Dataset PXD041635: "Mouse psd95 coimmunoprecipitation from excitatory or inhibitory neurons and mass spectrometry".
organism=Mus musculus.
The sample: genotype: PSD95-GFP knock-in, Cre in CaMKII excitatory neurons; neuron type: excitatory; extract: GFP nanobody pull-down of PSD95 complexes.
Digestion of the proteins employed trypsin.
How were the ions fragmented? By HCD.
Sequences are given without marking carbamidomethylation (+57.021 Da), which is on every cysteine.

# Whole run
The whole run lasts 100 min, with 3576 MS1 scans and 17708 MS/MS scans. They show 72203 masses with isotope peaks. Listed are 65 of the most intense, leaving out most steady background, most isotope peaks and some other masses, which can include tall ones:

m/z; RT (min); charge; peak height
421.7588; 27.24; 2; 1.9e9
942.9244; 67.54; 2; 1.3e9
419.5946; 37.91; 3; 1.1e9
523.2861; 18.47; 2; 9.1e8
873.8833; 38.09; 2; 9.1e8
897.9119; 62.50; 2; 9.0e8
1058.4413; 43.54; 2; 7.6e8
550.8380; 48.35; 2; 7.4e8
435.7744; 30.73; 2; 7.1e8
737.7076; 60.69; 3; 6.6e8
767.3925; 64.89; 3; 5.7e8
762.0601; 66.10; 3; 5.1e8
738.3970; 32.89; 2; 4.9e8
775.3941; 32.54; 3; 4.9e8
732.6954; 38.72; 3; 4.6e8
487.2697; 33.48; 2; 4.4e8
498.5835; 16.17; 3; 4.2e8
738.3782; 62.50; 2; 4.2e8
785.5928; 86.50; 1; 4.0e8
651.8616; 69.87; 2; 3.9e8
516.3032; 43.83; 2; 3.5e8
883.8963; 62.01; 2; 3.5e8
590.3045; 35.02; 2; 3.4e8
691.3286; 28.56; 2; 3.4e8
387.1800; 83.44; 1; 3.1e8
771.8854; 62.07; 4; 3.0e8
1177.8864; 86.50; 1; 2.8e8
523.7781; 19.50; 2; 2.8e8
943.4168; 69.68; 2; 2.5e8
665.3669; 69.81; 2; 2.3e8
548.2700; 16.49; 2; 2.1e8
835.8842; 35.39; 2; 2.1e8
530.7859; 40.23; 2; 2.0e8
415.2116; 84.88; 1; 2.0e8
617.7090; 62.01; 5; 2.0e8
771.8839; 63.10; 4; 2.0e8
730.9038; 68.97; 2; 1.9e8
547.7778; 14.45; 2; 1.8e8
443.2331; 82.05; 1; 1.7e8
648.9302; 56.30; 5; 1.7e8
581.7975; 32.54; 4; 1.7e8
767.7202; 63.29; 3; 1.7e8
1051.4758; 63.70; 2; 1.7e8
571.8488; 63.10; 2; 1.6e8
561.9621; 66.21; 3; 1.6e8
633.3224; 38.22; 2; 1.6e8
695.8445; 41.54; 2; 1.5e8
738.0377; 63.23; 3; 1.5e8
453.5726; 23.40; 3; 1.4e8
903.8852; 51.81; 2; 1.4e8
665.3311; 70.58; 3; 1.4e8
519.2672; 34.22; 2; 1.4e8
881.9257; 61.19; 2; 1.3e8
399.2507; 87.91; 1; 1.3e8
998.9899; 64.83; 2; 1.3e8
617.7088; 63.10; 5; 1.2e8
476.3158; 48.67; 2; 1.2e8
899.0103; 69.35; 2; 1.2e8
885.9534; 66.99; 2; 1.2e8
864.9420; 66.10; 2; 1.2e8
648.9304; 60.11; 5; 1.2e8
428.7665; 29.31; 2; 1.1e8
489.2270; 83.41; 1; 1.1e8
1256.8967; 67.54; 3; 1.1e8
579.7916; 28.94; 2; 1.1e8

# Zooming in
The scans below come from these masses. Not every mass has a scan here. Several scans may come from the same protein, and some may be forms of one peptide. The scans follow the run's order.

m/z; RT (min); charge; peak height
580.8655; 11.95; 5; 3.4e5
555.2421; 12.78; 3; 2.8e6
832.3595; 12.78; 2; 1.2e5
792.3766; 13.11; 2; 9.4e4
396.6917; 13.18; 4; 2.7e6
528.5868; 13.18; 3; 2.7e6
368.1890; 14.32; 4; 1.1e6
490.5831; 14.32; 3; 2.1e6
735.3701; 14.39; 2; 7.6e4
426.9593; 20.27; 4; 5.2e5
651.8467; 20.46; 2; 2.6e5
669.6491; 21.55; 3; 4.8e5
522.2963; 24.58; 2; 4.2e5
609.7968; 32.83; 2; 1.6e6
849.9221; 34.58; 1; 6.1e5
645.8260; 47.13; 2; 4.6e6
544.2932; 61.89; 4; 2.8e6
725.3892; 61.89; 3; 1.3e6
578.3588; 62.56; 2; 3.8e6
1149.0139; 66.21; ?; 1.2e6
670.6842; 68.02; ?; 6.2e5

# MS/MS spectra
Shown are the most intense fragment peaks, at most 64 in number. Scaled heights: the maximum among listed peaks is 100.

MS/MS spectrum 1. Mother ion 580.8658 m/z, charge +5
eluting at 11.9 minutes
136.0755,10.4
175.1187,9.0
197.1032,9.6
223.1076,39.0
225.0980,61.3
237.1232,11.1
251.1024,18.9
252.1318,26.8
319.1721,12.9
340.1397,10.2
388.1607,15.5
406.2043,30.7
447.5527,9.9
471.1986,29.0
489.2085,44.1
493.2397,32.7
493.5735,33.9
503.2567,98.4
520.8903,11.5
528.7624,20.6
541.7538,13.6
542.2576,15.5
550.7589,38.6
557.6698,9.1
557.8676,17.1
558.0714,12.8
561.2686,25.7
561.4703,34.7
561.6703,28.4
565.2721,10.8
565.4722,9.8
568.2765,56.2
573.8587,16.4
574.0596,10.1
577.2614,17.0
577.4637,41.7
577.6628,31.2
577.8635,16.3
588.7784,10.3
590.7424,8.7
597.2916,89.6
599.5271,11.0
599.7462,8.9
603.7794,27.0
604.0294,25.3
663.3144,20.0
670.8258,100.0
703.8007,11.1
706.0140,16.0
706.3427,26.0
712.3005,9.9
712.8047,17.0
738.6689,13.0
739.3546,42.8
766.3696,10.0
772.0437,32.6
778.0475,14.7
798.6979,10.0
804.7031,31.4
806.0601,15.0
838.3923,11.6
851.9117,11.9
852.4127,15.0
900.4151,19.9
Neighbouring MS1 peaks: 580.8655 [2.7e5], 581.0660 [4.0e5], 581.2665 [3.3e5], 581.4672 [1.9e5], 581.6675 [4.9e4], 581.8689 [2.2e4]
Best candidate: HSYTPTTSRS[Phospho]PQHFHRPGNEPSSGR, more likely than not, 70%; alternatively HSYTPTTS[Phospho]RSPQHFHRPGNEPSSGR, less likely, 15%; alternatively HSYTPT[Phospho]TSRSPQHFHRPGNEPSSGR, less likely, 5%; alternatively HSYTPTT[Phospho]SRSPQHFHRPGNEPSSGR, less likely, 5%
Localization is not certain.
Peak assignments, assuming the first:
670.8258: y12^2
503.2567: y5
597.2916: y11^2
225.0980: b2
568.2765: y15^3
489.2085: b4
739.3546: y13^2
577.4637: precursor-NH3^5
223.1076: int. SY-CO
550.7589: b10-H3PO4^2
561.4703: precursor-H3PO4^5 iso1
493.5735: y13^3 iso1
493.2397: y13^3
804.7031: y21^3
577.6628: precursor-NH3^5 iso1
406.2043: y4
471.1986: b4-H2O
561.6703: precursor-H3PO4^5 iso2
252.1318: y5^2
561.2686: precursor-H3PO4^5
528.7624: y10^2
663.3144: b12-H3PO4^2
900.4151: y9
251.1024: int. SY
712.8047: b12^2 iso1
577.2614: precursor-H2O^5
577.8635: precursor-NH3^5 iso2
388.1607: b3
852.4127: y15^2 iso1
738.6689: y19^3
319.1721: y3
851.9117: y15^2
838.3923: y22^3
520.8903: b13^3
136.0755: Y immonium
588.7784: y11-NH3^2
447.5527: y12^3
712.3005: b12^2
197.1032: a2
175.1187: y1
599.7462: b10^2
590.7424: b10-H2O^2

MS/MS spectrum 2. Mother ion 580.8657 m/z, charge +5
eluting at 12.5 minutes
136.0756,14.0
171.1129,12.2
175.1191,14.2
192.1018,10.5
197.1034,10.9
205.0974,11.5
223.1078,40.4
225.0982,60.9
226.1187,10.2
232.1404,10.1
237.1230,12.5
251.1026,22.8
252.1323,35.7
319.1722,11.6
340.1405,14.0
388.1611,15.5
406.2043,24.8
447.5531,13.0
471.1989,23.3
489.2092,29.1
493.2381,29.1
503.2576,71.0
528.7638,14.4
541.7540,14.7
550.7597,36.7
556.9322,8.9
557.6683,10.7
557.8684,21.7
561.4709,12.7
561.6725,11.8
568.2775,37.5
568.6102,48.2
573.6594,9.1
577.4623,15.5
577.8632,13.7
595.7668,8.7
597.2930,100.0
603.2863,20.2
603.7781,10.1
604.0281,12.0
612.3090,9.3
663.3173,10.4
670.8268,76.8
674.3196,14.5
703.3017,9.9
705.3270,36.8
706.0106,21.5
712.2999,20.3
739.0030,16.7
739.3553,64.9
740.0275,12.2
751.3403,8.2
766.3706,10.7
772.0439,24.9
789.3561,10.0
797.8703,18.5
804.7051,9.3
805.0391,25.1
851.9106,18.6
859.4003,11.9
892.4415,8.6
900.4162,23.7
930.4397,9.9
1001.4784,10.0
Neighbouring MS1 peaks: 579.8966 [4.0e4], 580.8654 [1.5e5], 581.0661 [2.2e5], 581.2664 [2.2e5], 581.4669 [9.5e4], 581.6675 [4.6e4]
Best candidate: HSYTPTTSRS[Phospho]PQHFHRPGNEPSSGR, more likely than not, 70%; alternatively HSYTPTTS[Phospho]RSPQHFHRPGNEPSSGR, less likely, 10%; alternatively HSYTPT[Phospho]TSRSPQHFHRPGNEPSSGR, less likely, 5%; alternatively HSYTPTT[Phospho]SRSPQHFHRPGNEPSSGR, less likely, 5%
Localization is not certain.
Peak assignments, assuming the first:
597.2930: y11^2
670.8268: y12^2
503.2576: y5
739.3553: y13^2
225.0982: b2
568.6102: y15^3 iso1
223.1078: int. SY-CO
568.2775: y15^3
550.7597: b10-H3PO4^2
252.1323: y5^2
493.2381: y13^3
489.2092: b4
805.0391: y21^3 iso1
406.2043: y4
900.4162: y9
471.1989: b4-H2O
251.1026: int. SY
712.2999: b12^2
851.9106: y15^2
388.1611: b3
577.4623: precursor-NH3^5
528.7638: y10^2
175.1191: y1
136.0756: Y immonium
447.5531: y12^3
319.1722: y3
197.1034: a2
663.3173: b12-H3PO4^2
226.1187: int. PQ
232.1404: y2
703.3017: b12-H2O^2
804.7051: y21^3

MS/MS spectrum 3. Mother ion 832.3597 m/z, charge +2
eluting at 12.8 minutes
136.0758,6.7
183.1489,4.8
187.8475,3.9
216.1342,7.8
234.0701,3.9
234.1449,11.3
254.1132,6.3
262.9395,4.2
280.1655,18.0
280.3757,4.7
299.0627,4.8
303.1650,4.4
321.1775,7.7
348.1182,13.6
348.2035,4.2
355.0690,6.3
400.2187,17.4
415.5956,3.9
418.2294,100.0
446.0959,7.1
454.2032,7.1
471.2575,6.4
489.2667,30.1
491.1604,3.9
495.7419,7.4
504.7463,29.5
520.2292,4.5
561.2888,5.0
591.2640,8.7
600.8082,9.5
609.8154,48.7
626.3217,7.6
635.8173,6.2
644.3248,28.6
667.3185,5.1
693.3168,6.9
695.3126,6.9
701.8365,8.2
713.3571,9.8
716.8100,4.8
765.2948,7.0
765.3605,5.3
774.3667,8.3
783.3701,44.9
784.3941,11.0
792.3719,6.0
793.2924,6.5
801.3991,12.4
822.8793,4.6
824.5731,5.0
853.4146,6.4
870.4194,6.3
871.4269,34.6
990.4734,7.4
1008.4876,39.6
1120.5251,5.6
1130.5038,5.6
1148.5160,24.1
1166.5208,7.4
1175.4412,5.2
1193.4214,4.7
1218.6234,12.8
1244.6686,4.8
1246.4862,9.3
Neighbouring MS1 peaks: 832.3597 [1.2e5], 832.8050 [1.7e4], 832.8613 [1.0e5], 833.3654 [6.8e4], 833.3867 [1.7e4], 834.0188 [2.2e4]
Best candidate: YDS[Phospho]PLHSASHAPSSK, almost certain, 99%
Peak assignments:
418.2294: y4
609.8154: y12^2
783.3701: precursor-H3PO4^2
1008.4876: y10
871.4269: y9
489.2667: y5
504.7463: y10^2
644.3248: y13-H3PO4^2
1148.5160: b11-H3PO4
400.2187: y4-H2O
348.1182: b3-H3PO4
1218.6234: y12
234.1449: y2
784.3941: y8
713.3571: y7
600.8082: y12-H2O^2
1246.4862: b11
701.8365: y14-H3PO4^2
216.1342: y2-H2O
321.1775: y3
626.3217: y6
495.7419: y10-H2O^2
990.4734: y10-H2O
446.0959: b3
765.2948: a6
695.3126: b6-H3PO4
693.3168: y13^2
136.0758: Y immonium
793.2924: b6
471.2575: y5-H2O
853.4146: y9-H2O
1175.4412: b10
561.2888: y11^2
303.1650: y3-H2O
348.2035: int. PLH

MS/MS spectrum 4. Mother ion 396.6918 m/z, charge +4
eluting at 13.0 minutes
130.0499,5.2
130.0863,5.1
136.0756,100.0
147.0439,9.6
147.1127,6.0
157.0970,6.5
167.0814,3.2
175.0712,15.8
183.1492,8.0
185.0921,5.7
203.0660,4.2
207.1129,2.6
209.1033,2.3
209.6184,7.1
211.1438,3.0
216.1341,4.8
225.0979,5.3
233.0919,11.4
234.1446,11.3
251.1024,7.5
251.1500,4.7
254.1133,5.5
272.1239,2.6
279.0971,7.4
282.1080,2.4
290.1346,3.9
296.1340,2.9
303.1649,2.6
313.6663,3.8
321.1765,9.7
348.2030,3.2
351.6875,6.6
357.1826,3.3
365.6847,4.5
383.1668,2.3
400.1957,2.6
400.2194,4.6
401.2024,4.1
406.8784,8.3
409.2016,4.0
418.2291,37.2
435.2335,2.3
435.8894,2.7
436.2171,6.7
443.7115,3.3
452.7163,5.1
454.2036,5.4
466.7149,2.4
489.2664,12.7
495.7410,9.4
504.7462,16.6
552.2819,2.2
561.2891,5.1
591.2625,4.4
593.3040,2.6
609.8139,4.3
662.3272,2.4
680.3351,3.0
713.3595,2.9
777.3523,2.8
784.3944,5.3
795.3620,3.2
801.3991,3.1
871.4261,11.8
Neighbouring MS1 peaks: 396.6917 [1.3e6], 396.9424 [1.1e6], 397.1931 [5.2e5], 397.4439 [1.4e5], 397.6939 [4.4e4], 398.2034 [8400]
Against scan 3, the neutral mass is about 79.97 Da lighter. The peaks in common include that scan's y4, y5, y7, y8, y9, y10^2, y11^2 and y12^2.
Best candidate: YDSPLHSASHAPSSK, almost certain, 99%
Peak assignments:
136.0756: Y immonium
418.2291: y4
504.7462: y10^2
175.0712: int. SS
489.2664: y5
871.4261: y9
234.1446: y2
321.1765: y3
495.7410: y10-H2O^2
406.8784: y12^3
183.1492: int. PL-CO
251.1024: a2
279.0971: b2
209.6184: y4^2
436.2171: y9^2
157.0970: int. SP-CO
147.1127: y1
185.0921: int. SP
254.1133: int. PSS-H2O
225.0979: int. HS
784.3944: y8
561.2891: y11^2
130.0863: y1-NH3
216.1341: y2-H2O
251.1500: int. LH
400.2194: y4-H2O
609.8139: y12^2
203.0660: int. DS
401.2024: y4-NH3
313.6663: y6^2
357.1826: y7^2
167.0814: int. SP-H2O
348.2030: int. PLH
211.1438: int. PL
296.1340: int. HSA
713.3595: y7
435.8894: y13^3
303.1649: y3-H2O
593.3040: int. PLHSAS
272.1239: int. PSS
435.2335: int. SPLH
209.1033: int. HA
383.1668: int. HSAS
552.2819: y11-H2O^2

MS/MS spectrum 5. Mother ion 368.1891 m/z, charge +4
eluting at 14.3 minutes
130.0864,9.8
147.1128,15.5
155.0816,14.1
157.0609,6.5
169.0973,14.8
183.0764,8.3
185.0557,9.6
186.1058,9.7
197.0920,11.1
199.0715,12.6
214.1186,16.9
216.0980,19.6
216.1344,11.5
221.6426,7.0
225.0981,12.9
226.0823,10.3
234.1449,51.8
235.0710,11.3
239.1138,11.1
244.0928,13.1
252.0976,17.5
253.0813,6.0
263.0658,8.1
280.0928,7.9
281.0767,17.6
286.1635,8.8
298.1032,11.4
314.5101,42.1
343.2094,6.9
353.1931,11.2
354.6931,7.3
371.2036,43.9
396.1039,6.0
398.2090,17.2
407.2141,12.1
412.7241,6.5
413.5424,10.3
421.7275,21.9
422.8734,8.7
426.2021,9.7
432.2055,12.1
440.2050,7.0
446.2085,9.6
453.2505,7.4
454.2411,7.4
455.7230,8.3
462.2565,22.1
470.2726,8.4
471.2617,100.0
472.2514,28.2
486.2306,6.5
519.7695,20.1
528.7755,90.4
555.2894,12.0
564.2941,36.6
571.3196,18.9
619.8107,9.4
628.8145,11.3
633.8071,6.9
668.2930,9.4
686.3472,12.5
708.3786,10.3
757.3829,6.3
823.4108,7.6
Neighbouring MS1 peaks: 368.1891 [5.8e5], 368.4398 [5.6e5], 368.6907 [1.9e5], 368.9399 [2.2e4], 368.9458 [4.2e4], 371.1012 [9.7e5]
Best candidate: VNEADVRDVTHSK, almost certain, 99%
Peak assignments:
471.2617: y8^2
528.7755: y9^2
234.1449: y2
371.2036: y3
314.5101: y8^3
564.2941: y10^2
472.2514: y4
462.2565: y8-H2O^2
421.7275: y7^2
519.7695: y9-H2O^2
216.0980: int. NE-CO
571.3196: y5
214.1186: b2
147.1128: y1
244.0928: int. NE
225.0981: int. HS
686.3472: y6
555.2894: y10-H2O^2
216.1344: y2-H2O
628.8145: y11^2
353.1931: y3-H2O
239.1138: int. TH
197.0920: b2-NH3
226.0823: int. NE-H2O
130.0864: y1-NH3
186.1058: y3^2
619.8107: y11-H2O^2
286.1635: y5^2
470.2726: int. VRDV
454.2411: y4-H2O
486.2306: int. DVRD
412.7241: y7-H2O^2

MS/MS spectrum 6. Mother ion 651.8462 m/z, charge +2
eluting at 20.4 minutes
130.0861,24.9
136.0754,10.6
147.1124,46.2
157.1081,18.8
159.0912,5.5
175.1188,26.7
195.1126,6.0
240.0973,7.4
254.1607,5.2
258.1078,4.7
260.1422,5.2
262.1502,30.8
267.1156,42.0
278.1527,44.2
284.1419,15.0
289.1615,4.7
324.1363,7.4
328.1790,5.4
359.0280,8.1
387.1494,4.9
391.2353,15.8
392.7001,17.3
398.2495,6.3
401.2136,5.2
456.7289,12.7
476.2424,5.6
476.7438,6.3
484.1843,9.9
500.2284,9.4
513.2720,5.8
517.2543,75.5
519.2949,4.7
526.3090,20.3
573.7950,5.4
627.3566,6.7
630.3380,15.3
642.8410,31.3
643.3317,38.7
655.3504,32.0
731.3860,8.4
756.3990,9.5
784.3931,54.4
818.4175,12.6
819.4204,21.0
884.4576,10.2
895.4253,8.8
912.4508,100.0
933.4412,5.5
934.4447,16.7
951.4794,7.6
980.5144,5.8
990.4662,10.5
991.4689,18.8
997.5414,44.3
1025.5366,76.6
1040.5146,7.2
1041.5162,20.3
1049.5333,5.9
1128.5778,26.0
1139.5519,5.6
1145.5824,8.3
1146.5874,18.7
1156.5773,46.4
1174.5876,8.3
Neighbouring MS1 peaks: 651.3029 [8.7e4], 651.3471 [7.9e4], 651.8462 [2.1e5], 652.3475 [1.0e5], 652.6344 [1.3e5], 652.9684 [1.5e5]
Best candidate: RQLQEEQLMK, almost certain, 99%
Peak assignments:
912.4508: b7
1025.5366: b8
784.3931: b6
1156.5773: b9
147.1124: y1
997.5414: a8
278.1527: y2
643.3317: precursor-NH3^2
655.3504: b5
642.8410: precursor-H2O^2
1128.5778: y9-H2O
130.0861: y1-NH3
526.3090: b4
1146.5874: y9
392.7001: b6^2
391.2353: y3
456.7289: b7^2
884.4576: a7
756.3990: a6
895.4253: b7-NH3
240.0973: int. QE-H2O
627.3566: a5
398.2495: b3
513.2720: b8^2
1139.5519: b9-NH3
573.7950: y9^2
328.1790: b5^2
260.1422: y2-H2O
387.1494: int. QEE
258.1078: int. QE
519.2949: y4

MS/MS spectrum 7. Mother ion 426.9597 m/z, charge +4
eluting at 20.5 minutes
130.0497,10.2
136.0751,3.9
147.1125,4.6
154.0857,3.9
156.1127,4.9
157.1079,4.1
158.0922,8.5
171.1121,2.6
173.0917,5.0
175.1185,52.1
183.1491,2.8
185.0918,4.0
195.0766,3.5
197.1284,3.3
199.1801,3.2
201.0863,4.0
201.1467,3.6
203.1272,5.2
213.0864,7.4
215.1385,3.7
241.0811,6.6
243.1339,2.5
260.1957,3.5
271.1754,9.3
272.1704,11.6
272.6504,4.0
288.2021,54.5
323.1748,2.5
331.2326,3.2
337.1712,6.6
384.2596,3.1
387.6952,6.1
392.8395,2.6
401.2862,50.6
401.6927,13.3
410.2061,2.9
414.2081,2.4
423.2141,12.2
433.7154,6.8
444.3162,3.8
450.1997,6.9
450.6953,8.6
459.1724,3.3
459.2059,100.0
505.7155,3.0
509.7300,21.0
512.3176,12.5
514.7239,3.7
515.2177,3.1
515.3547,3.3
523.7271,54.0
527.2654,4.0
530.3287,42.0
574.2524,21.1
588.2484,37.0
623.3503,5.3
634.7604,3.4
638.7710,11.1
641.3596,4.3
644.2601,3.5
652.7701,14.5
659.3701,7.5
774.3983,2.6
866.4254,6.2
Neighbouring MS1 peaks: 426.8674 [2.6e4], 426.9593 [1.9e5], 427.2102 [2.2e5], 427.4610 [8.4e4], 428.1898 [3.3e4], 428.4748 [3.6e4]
Best candidate: RSSGREEDEEELLR, almost certain, 99%
Peak assignments:
459.2059: b8^2
288.2021: y2
523.7271: b9^2
175.1185: y1
401.2862: y3
530.3287: y4
588.2484: b10^2
652.7701: b11^2
401.6927: b7^2
512.3176: y4-H2O
271.1754: y2-NH3
450.6953: b8-NH3^2
158.0922: y1-NH3
659.3701: y5
450.1997: b8-H2O^2
337.1712: b6^2
641.3596: y5-H2O
157.1079: y1-H2O
527.2654: b5-NH3
272.6504: b5^2
215.1385: int. EL-CO
514.7239: b9-H2O^2
201.1467: y3^2
644.2601: b11-NH3^2
384.2596: y3-NH3
515.2177: b9-NH3^2
243.1339: int. EL

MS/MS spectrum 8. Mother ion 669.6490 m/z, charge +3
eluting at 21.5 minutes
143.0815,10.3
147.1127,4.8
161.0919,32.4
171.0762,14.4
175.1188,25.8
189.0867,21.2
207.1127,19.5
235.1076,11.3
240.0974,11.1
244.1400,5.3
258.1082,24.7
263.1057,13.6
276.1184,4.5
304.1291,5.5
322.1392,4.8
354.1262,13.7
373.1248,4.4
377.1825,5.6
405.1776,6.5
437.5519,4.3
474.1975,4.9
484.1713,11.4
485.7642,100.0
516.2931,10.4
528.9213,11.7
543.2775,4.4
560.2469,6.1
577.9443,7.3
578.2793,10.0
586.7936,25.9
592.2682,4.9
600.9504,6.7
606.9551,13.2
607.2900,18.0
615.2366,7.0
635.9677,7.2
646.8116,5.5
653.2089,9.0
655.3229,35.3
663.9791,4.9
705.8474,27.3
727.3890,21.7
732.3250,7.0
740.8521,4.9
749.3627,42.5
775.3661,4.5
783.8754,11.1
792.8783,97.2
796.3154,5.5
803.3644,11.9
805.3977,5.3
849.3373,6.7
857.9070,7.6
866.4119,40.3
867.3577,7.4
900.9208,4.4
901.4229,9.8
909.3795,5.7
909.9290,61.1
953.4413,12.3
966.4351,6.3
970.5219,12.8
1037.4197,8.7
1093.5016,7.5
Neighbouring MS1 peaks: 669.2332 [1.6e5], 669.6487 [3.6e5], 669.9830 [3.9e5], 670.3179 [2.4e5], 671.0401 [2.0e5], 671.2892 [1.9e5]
Best candidate: TSSFSSTHSDSRPNPPFR, almost certain, 99%
Peak assignments:
485.7642: y8^2
792.8783: y14^2
909.9290: y16^2
749.3627: y13^2
866.4119: y15^2
655.3229: y11^2
161.0919: a2
705.8474: y12^2
586.7936: y10^2
175.1188: y1
258.1082: b3-H2O
727.3890: y6
189.0867: b2
207.1127: int. SF-CO
607.2900: y16^3 iso1
171.0762: b2-H2O
606.9551: y16^3
970.5219: y8
953.4413: y17^2
235.1076: int. SF
783.8754: y14-H2O^2
516.2931: y4
578.2793: y10-NH3^2
901.4229: y16-NH3^2
1037.4197: b10
857.9070: y15-NH3^2
577.9443: y15^3
635.9677: y17^3
405.1776: b4-H2O
304.1291: int. SSF-H2O
646.8116: y11-NH3^2
244.1400: int. SR
740.8521: y13-NH3^2
663.9791: precursor-NH3^3
322.1392: int. SSF
276.1184: b3
900.9208: y16-H2O^2
543.2775: y9^2

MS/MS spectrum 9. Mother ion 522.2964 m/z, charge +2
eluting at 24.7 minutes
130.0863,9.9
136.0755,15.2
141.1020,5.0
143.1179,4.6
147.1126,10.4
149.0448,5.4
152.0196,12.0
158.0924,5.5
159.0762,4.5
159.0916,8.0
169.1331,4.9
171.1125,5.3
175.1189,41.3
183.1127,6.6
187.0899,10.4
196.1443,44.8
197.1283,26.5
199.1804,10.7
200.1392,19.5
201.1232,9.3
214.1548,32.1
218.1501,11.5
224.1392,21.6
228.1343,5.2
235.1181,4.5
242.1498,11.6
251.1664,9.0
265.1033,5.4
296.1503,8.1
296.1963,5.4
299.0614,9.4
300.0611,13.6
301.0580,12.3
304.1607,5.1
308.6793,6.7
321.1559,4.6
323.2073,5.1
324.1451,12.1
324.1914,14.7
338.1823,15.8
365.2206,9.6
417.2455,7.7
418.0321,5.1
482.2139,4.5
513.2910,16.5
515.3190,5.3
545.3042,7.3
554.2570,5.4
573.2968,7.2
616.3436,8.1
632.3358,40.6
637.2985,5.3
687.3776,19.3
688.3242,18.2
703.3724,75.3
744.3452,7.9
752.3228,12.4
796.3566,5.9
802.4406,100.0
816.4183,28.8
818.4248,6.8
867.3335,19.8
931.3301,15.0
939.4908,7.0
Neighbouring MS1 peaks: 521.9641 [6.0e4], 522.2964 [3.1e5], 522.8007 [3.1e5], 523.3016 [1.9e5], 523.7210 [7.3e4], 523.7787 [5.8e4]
Best candidate: QIVASQLER, almost certain, 99%
Peak assignments:
802.4406: y7
703.3724: y6
175.1189: y1
632.3358: y5
214.1548: a2
224.1392: b2-H2O
513.2910: precursor-H2O^2
324.1914: b3-NH3
242.1498: b2
417.2455: y3
545.3042: y4
158.0924: y1-NH3
171.1125: int. VA
304.1607: y2
323.2073: b3-H2O
143.1179: int. VA-CO
159.0762: int. AS

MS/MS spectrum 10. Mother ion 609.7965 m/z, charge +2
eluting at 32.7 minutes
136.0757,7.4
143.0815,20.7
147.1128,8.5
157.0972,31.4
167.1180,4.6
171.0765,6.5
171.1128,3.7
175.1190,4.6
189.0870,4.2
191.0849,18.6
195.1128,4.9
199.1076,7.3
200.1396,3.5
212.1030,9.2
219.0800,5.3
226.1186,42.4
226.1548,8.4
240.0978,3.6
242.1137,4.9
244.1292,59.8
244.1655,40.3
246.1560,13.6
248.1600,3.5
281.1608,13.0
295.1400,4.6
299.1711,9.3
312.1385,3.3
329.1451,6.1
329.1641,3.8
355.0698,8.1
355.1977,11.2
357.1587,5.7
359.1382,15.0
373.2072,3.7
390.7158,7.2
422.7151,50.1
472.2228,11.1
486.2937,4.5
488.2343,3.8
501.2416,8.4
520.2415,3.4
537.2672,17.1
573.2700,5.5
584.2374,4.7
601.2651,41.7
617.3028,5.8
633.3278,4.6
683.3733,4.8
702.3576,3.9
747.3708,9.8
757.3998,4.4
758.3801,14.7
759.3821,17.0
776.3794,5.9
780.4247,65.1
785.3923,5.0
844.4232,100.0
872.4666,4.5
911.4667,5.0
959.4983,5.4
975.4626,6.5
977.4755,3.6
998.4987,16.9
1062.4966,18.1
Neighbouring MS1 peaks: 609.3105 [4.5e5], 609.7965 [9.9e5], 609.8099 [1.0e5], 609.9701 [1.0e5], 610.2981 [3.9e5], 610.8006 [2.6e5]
Best candidate: GVSMPNM[Oxidation]LEPK, almost certain, 99%
Peak assignments:
844.4232: y7
780.4247: y7-CH4SO
244.1292: b3
422.7151: y7^2
226.1186: b3-H2O
601.2651: int. PNM[Oxidation]LE
244.1655: y2
157.0972: b2
191.0849: int. SM-CO
1062.4966: y9
998.4987: y9-CH4SO
359.1382: int. PNM[Oxidation]
355.1977: y3-H2O
472.2228: b5
747.3708: y6
212.1030: int. PN
147.1128: y1
226.1548: y2-H2O
390.7158: y7-CH4SO^2
975.4626: y8
357.1587: b4-H2O
219.0800: int. SM
911.4667: y8-CH4SO
683.3733: y6-CH4SO
633.3278: y5
486.2937: y4
488.2343: y8^2
373.2072: y3

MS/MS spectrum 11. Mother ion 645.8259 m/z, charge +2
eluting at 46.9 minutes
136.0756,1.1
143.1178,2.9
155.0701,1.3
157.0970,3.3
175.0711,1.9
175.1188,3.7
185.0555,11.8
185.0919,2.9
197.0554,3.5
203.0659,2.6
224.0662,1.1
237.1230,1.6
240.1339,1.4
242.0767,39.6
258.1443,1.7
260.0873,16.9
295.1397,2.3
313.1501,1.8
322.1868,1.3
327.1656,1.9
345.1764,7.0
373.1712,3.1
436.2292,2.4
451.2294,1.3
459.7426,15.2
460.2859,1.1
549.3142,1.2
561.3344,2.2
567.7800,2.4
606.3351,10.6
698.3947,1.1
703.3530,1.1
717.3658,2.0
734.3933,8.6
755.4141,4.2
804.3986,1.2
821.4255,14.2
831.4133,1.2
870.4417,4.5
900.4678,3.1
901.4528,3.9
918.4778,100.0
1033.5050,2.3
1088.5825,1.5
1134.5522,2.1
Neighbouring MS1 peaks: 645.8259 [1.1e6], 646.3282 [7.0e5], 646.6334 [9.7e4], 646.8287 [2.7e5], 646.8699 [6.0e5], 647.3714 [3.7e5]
Best candidate: DSGLPSQGLNFR, almost certain, 99%
Peak assignments:
918.4778: y8
242.0767: b3-H2O
260.0873: b3
459.7426: y8^2
821.4255: y7
185.0555: b2-H2O
606.3351: y5
734.3933: y6
345.1764: a4
901.4528: y8-NH3
175.1188: y1
157.0970: int. PS-CO
373.1712: b4
900.4678: y8-H2O
185.0919: int. PS
203.0659: b2
436.2292: y3
295.1397: int. PSQ-H2O
717.3658: y6-NH3
175.0711: a2
313.1501: int. PSQ
258.1443: int. SGL
1088.5825: y10
240.1339: int. SGL-H2O
322.1868: y2
451.2294: y8-NH3^2
804.3986: y7-NH3
549.3142: y4

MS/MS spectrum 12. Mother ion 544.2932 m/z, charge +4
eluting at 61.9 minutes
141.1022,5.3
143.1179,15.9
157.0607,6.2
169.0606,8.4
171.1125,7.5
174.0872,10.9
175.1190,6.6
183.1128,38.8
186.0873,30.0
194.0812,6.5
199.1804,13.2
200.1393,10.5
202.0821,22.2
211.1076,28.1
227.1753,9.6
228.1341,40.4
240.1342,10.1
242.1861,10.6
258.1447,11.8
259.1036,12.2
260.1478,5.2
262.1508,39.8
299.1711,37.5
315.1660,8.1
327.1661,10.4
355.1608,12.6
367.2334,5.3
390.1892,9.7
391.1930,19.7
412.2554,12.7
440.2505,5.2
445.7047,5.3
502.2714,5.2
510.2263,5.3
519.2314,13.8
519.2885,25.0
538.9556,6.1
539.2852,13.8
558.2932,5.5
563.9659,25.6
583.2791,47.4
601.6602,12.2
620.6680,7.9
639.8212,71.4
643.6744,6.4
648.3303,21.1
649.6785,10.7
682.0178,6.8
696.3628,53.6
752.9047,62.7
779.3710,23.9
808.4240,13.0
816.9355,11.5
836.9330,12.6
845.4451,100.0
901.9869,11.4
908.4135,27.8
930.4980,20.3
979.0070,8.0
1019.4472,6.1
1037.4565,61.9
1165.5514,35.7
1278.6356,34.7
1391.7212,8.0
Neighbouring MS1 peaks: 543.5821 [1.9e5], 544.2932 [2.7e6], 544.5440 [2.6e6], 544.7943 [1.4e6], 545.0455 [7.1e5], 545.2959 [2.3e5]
Best candidate: LNSGLGQLILKEEMEKESR, almost certain, 99%
Peak assignments:
845.4451: y14^2
639.8212: y10^2
752.9047: y12^2
1037.4565: y8
696.3628: y11^2
583.2791: y9^2
228.1341: b2
262.1508: y2
299.1711: int. LGQ
1165.5514: y9
1278.6356: y10
186.0873: int. GQ
211.1076: b2-NH3
908.4135: y7
563.9659: y14^3
519.2885: y4
779.3710: y6
202.0821: int. NS
648.3303: y5
930.4980: y16^2
391.1930: y3
143.1179: int. GL-CO
519.2314: y8^2
199.1804: int. LI-CO
808.4240: y13-NH3^2
412.2554: int. LGQL
836.9330: y14-NH3^2
355.1608: b4-NH3
601.6602: y15^3
259.1036: int. NSG
258.1447: int. KE
816.9355: y13^2
901.9869: y15^2
174.0872: int. NS-CO
649.6785: y17^3
242.1861: int. LK
200.1393: a2
240.1342: int. KE-H2O
390.1892: y6^2
227.1753: int. LI
315.1660: b3
1391.7212: y11
620.6680: y16^3
171.1125: int. GL
175.1190: y1
1019.4472: y8-H2O
510.2263: y8-H2O^2
445.7047: y7-H2O^2
260.1478: y4^2
502.2714: y12^3

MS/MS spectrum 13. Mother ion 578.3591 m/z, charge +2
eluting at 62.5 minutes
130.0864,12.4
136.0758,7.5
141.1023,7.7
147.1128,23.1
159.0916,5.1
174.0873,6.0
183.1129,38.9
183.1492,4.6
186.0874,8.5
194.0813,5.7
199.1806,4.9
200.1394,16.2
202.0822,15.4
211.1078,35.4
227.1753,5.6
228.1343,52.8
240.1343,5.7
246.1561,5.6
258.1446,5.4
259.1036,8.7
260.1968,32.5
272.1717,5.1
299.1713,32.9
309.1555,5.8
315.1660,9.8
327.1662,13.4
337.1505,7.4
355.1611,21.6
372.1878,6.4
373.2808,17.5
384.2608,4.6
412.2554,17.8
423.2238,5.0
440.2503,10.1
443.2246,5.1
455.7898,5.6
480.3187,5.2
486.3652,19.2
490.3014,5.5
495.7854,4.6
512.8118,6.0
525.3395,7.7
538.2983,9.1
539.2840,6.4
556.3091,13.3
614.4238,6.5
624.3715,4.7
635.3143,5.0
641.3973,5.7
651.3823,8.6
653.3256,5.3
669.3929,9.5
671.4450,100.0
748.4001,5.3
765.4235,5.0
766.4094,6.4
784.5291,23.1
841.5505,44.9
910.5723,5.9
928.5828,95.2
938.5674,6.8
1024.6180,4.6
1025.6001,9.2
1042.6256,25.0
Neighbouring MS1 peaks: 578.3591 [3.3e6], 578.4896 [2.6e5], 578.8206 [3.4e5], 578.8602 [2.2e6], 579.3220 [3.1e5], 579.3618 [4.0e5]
Relative to scan 12, this peptide measures about 1018.44 Da lighter. Recurring here: scan 12's b2 and b3. Shifted by that mass: that scan's y9 to 147.1128 (y1 here), y10 to 260.1968 (y2 here), y11 to 373.2808 (y3 here).
Best candidate: LNSGLGQLILK, almost certain, 99%
Peak assignments:
671.4450: y6
928.5828: y9
228.1343: b2
841.5505: y8
211.1078: b2-NH3
299.1713: int. LGQ
260.1968: y2
1042.6256: y10
147.1128: y1
784.5291: y7
355.1611: b4-NH3
486.3652: y4
412.2554: int. LGQL
373.2808: y3
200.1394: a2
202.0822: int. NS
130.0864: y1-NH3
315.1660: b3
1025.6001: y10-NH3
259.1036: int. NSG
186.0874: int. GQ
614.4238: y5
372.1878: b4
766.4094: b8-NH3
512.8118: y10-H2O^2
174.0873: int. NS-CO
910.5723: y9-H2O
240.1343: int. SGL-H2O
227.1753: int. LI
455.7898: y9-H2O^2
258.1446: int. SGL
653.3256: b7-NH3
765.4235: b8-H2O
199.1806: int. LI-CO
1024.6180: y10-H2O

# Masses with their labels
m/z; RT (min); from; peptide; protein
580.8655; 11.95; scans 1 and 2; HSYTPTTSRS[Phospho]PQHFHRPGNEPSSGR (site uncertain); a variant or close relative of Ablim1
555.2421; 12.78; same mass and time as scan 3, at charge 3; YDS[Phospho]PLHSASHAPSSK; Ablim1
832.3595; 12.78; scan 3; YDS[Phospho]PLHSASHAPSSK; Ablim1
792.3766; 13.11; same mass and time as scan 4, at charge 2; YDSPLHSASHAPSSK; Ablim1
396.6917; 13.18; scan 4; YDSPLHSASHAPSSK; Ablim1
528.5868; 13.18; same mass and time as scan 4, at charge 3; YDSPLHSASHAPSSK; Ablim1
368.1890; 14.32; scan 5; VNEADVRDVTHSK; Dlg1
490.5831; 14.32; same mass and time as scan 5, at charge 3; VNEADVRDVTHSK; Dlg1
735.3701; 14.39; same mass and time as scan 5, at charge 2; VNEADVRDVTHSK; Dlg1
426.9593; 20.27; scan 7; RSSGREEDEEELLR; Ablim1
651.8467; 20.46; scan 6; RQLQEEQLMK; Ablim1
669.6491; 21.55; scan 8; TSSFSSTHSDSRPNPPFR; Ablim1
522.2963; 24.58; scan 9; QIVASQLER; Ctnnd2 (or a close relative)
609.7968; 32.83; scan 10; GVSMPNM[Oxidation]LEPK; Ablim1
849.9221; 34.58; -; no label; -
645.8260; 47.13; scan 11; DSGLPSQGLNFR; Dlg1
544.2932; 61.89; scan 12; LNSGLGQLILKEEMEKESR; Ablim1
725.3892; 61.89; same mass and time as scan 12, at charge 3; LNSGLGQLILKEEMEKESR; Ablim1
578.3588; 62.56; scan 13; LNSGLGQLILK; Ablim1
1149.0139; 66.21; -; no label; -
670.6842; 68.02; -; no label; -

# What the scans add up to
- Scans 1, 2, 3, 4, 6, 7, 8, 10, 12 and 13: 8 peptides of Actin-binding LIM protein 1 (Ablim1, Q8K4G5) or of its close relatives.
- Scans 5 and 11: 2 peptides of Disks large homolog 1 (Dlg1, Q811D0). These scans cover residues 279-291 and 597-608 of its 905 residues.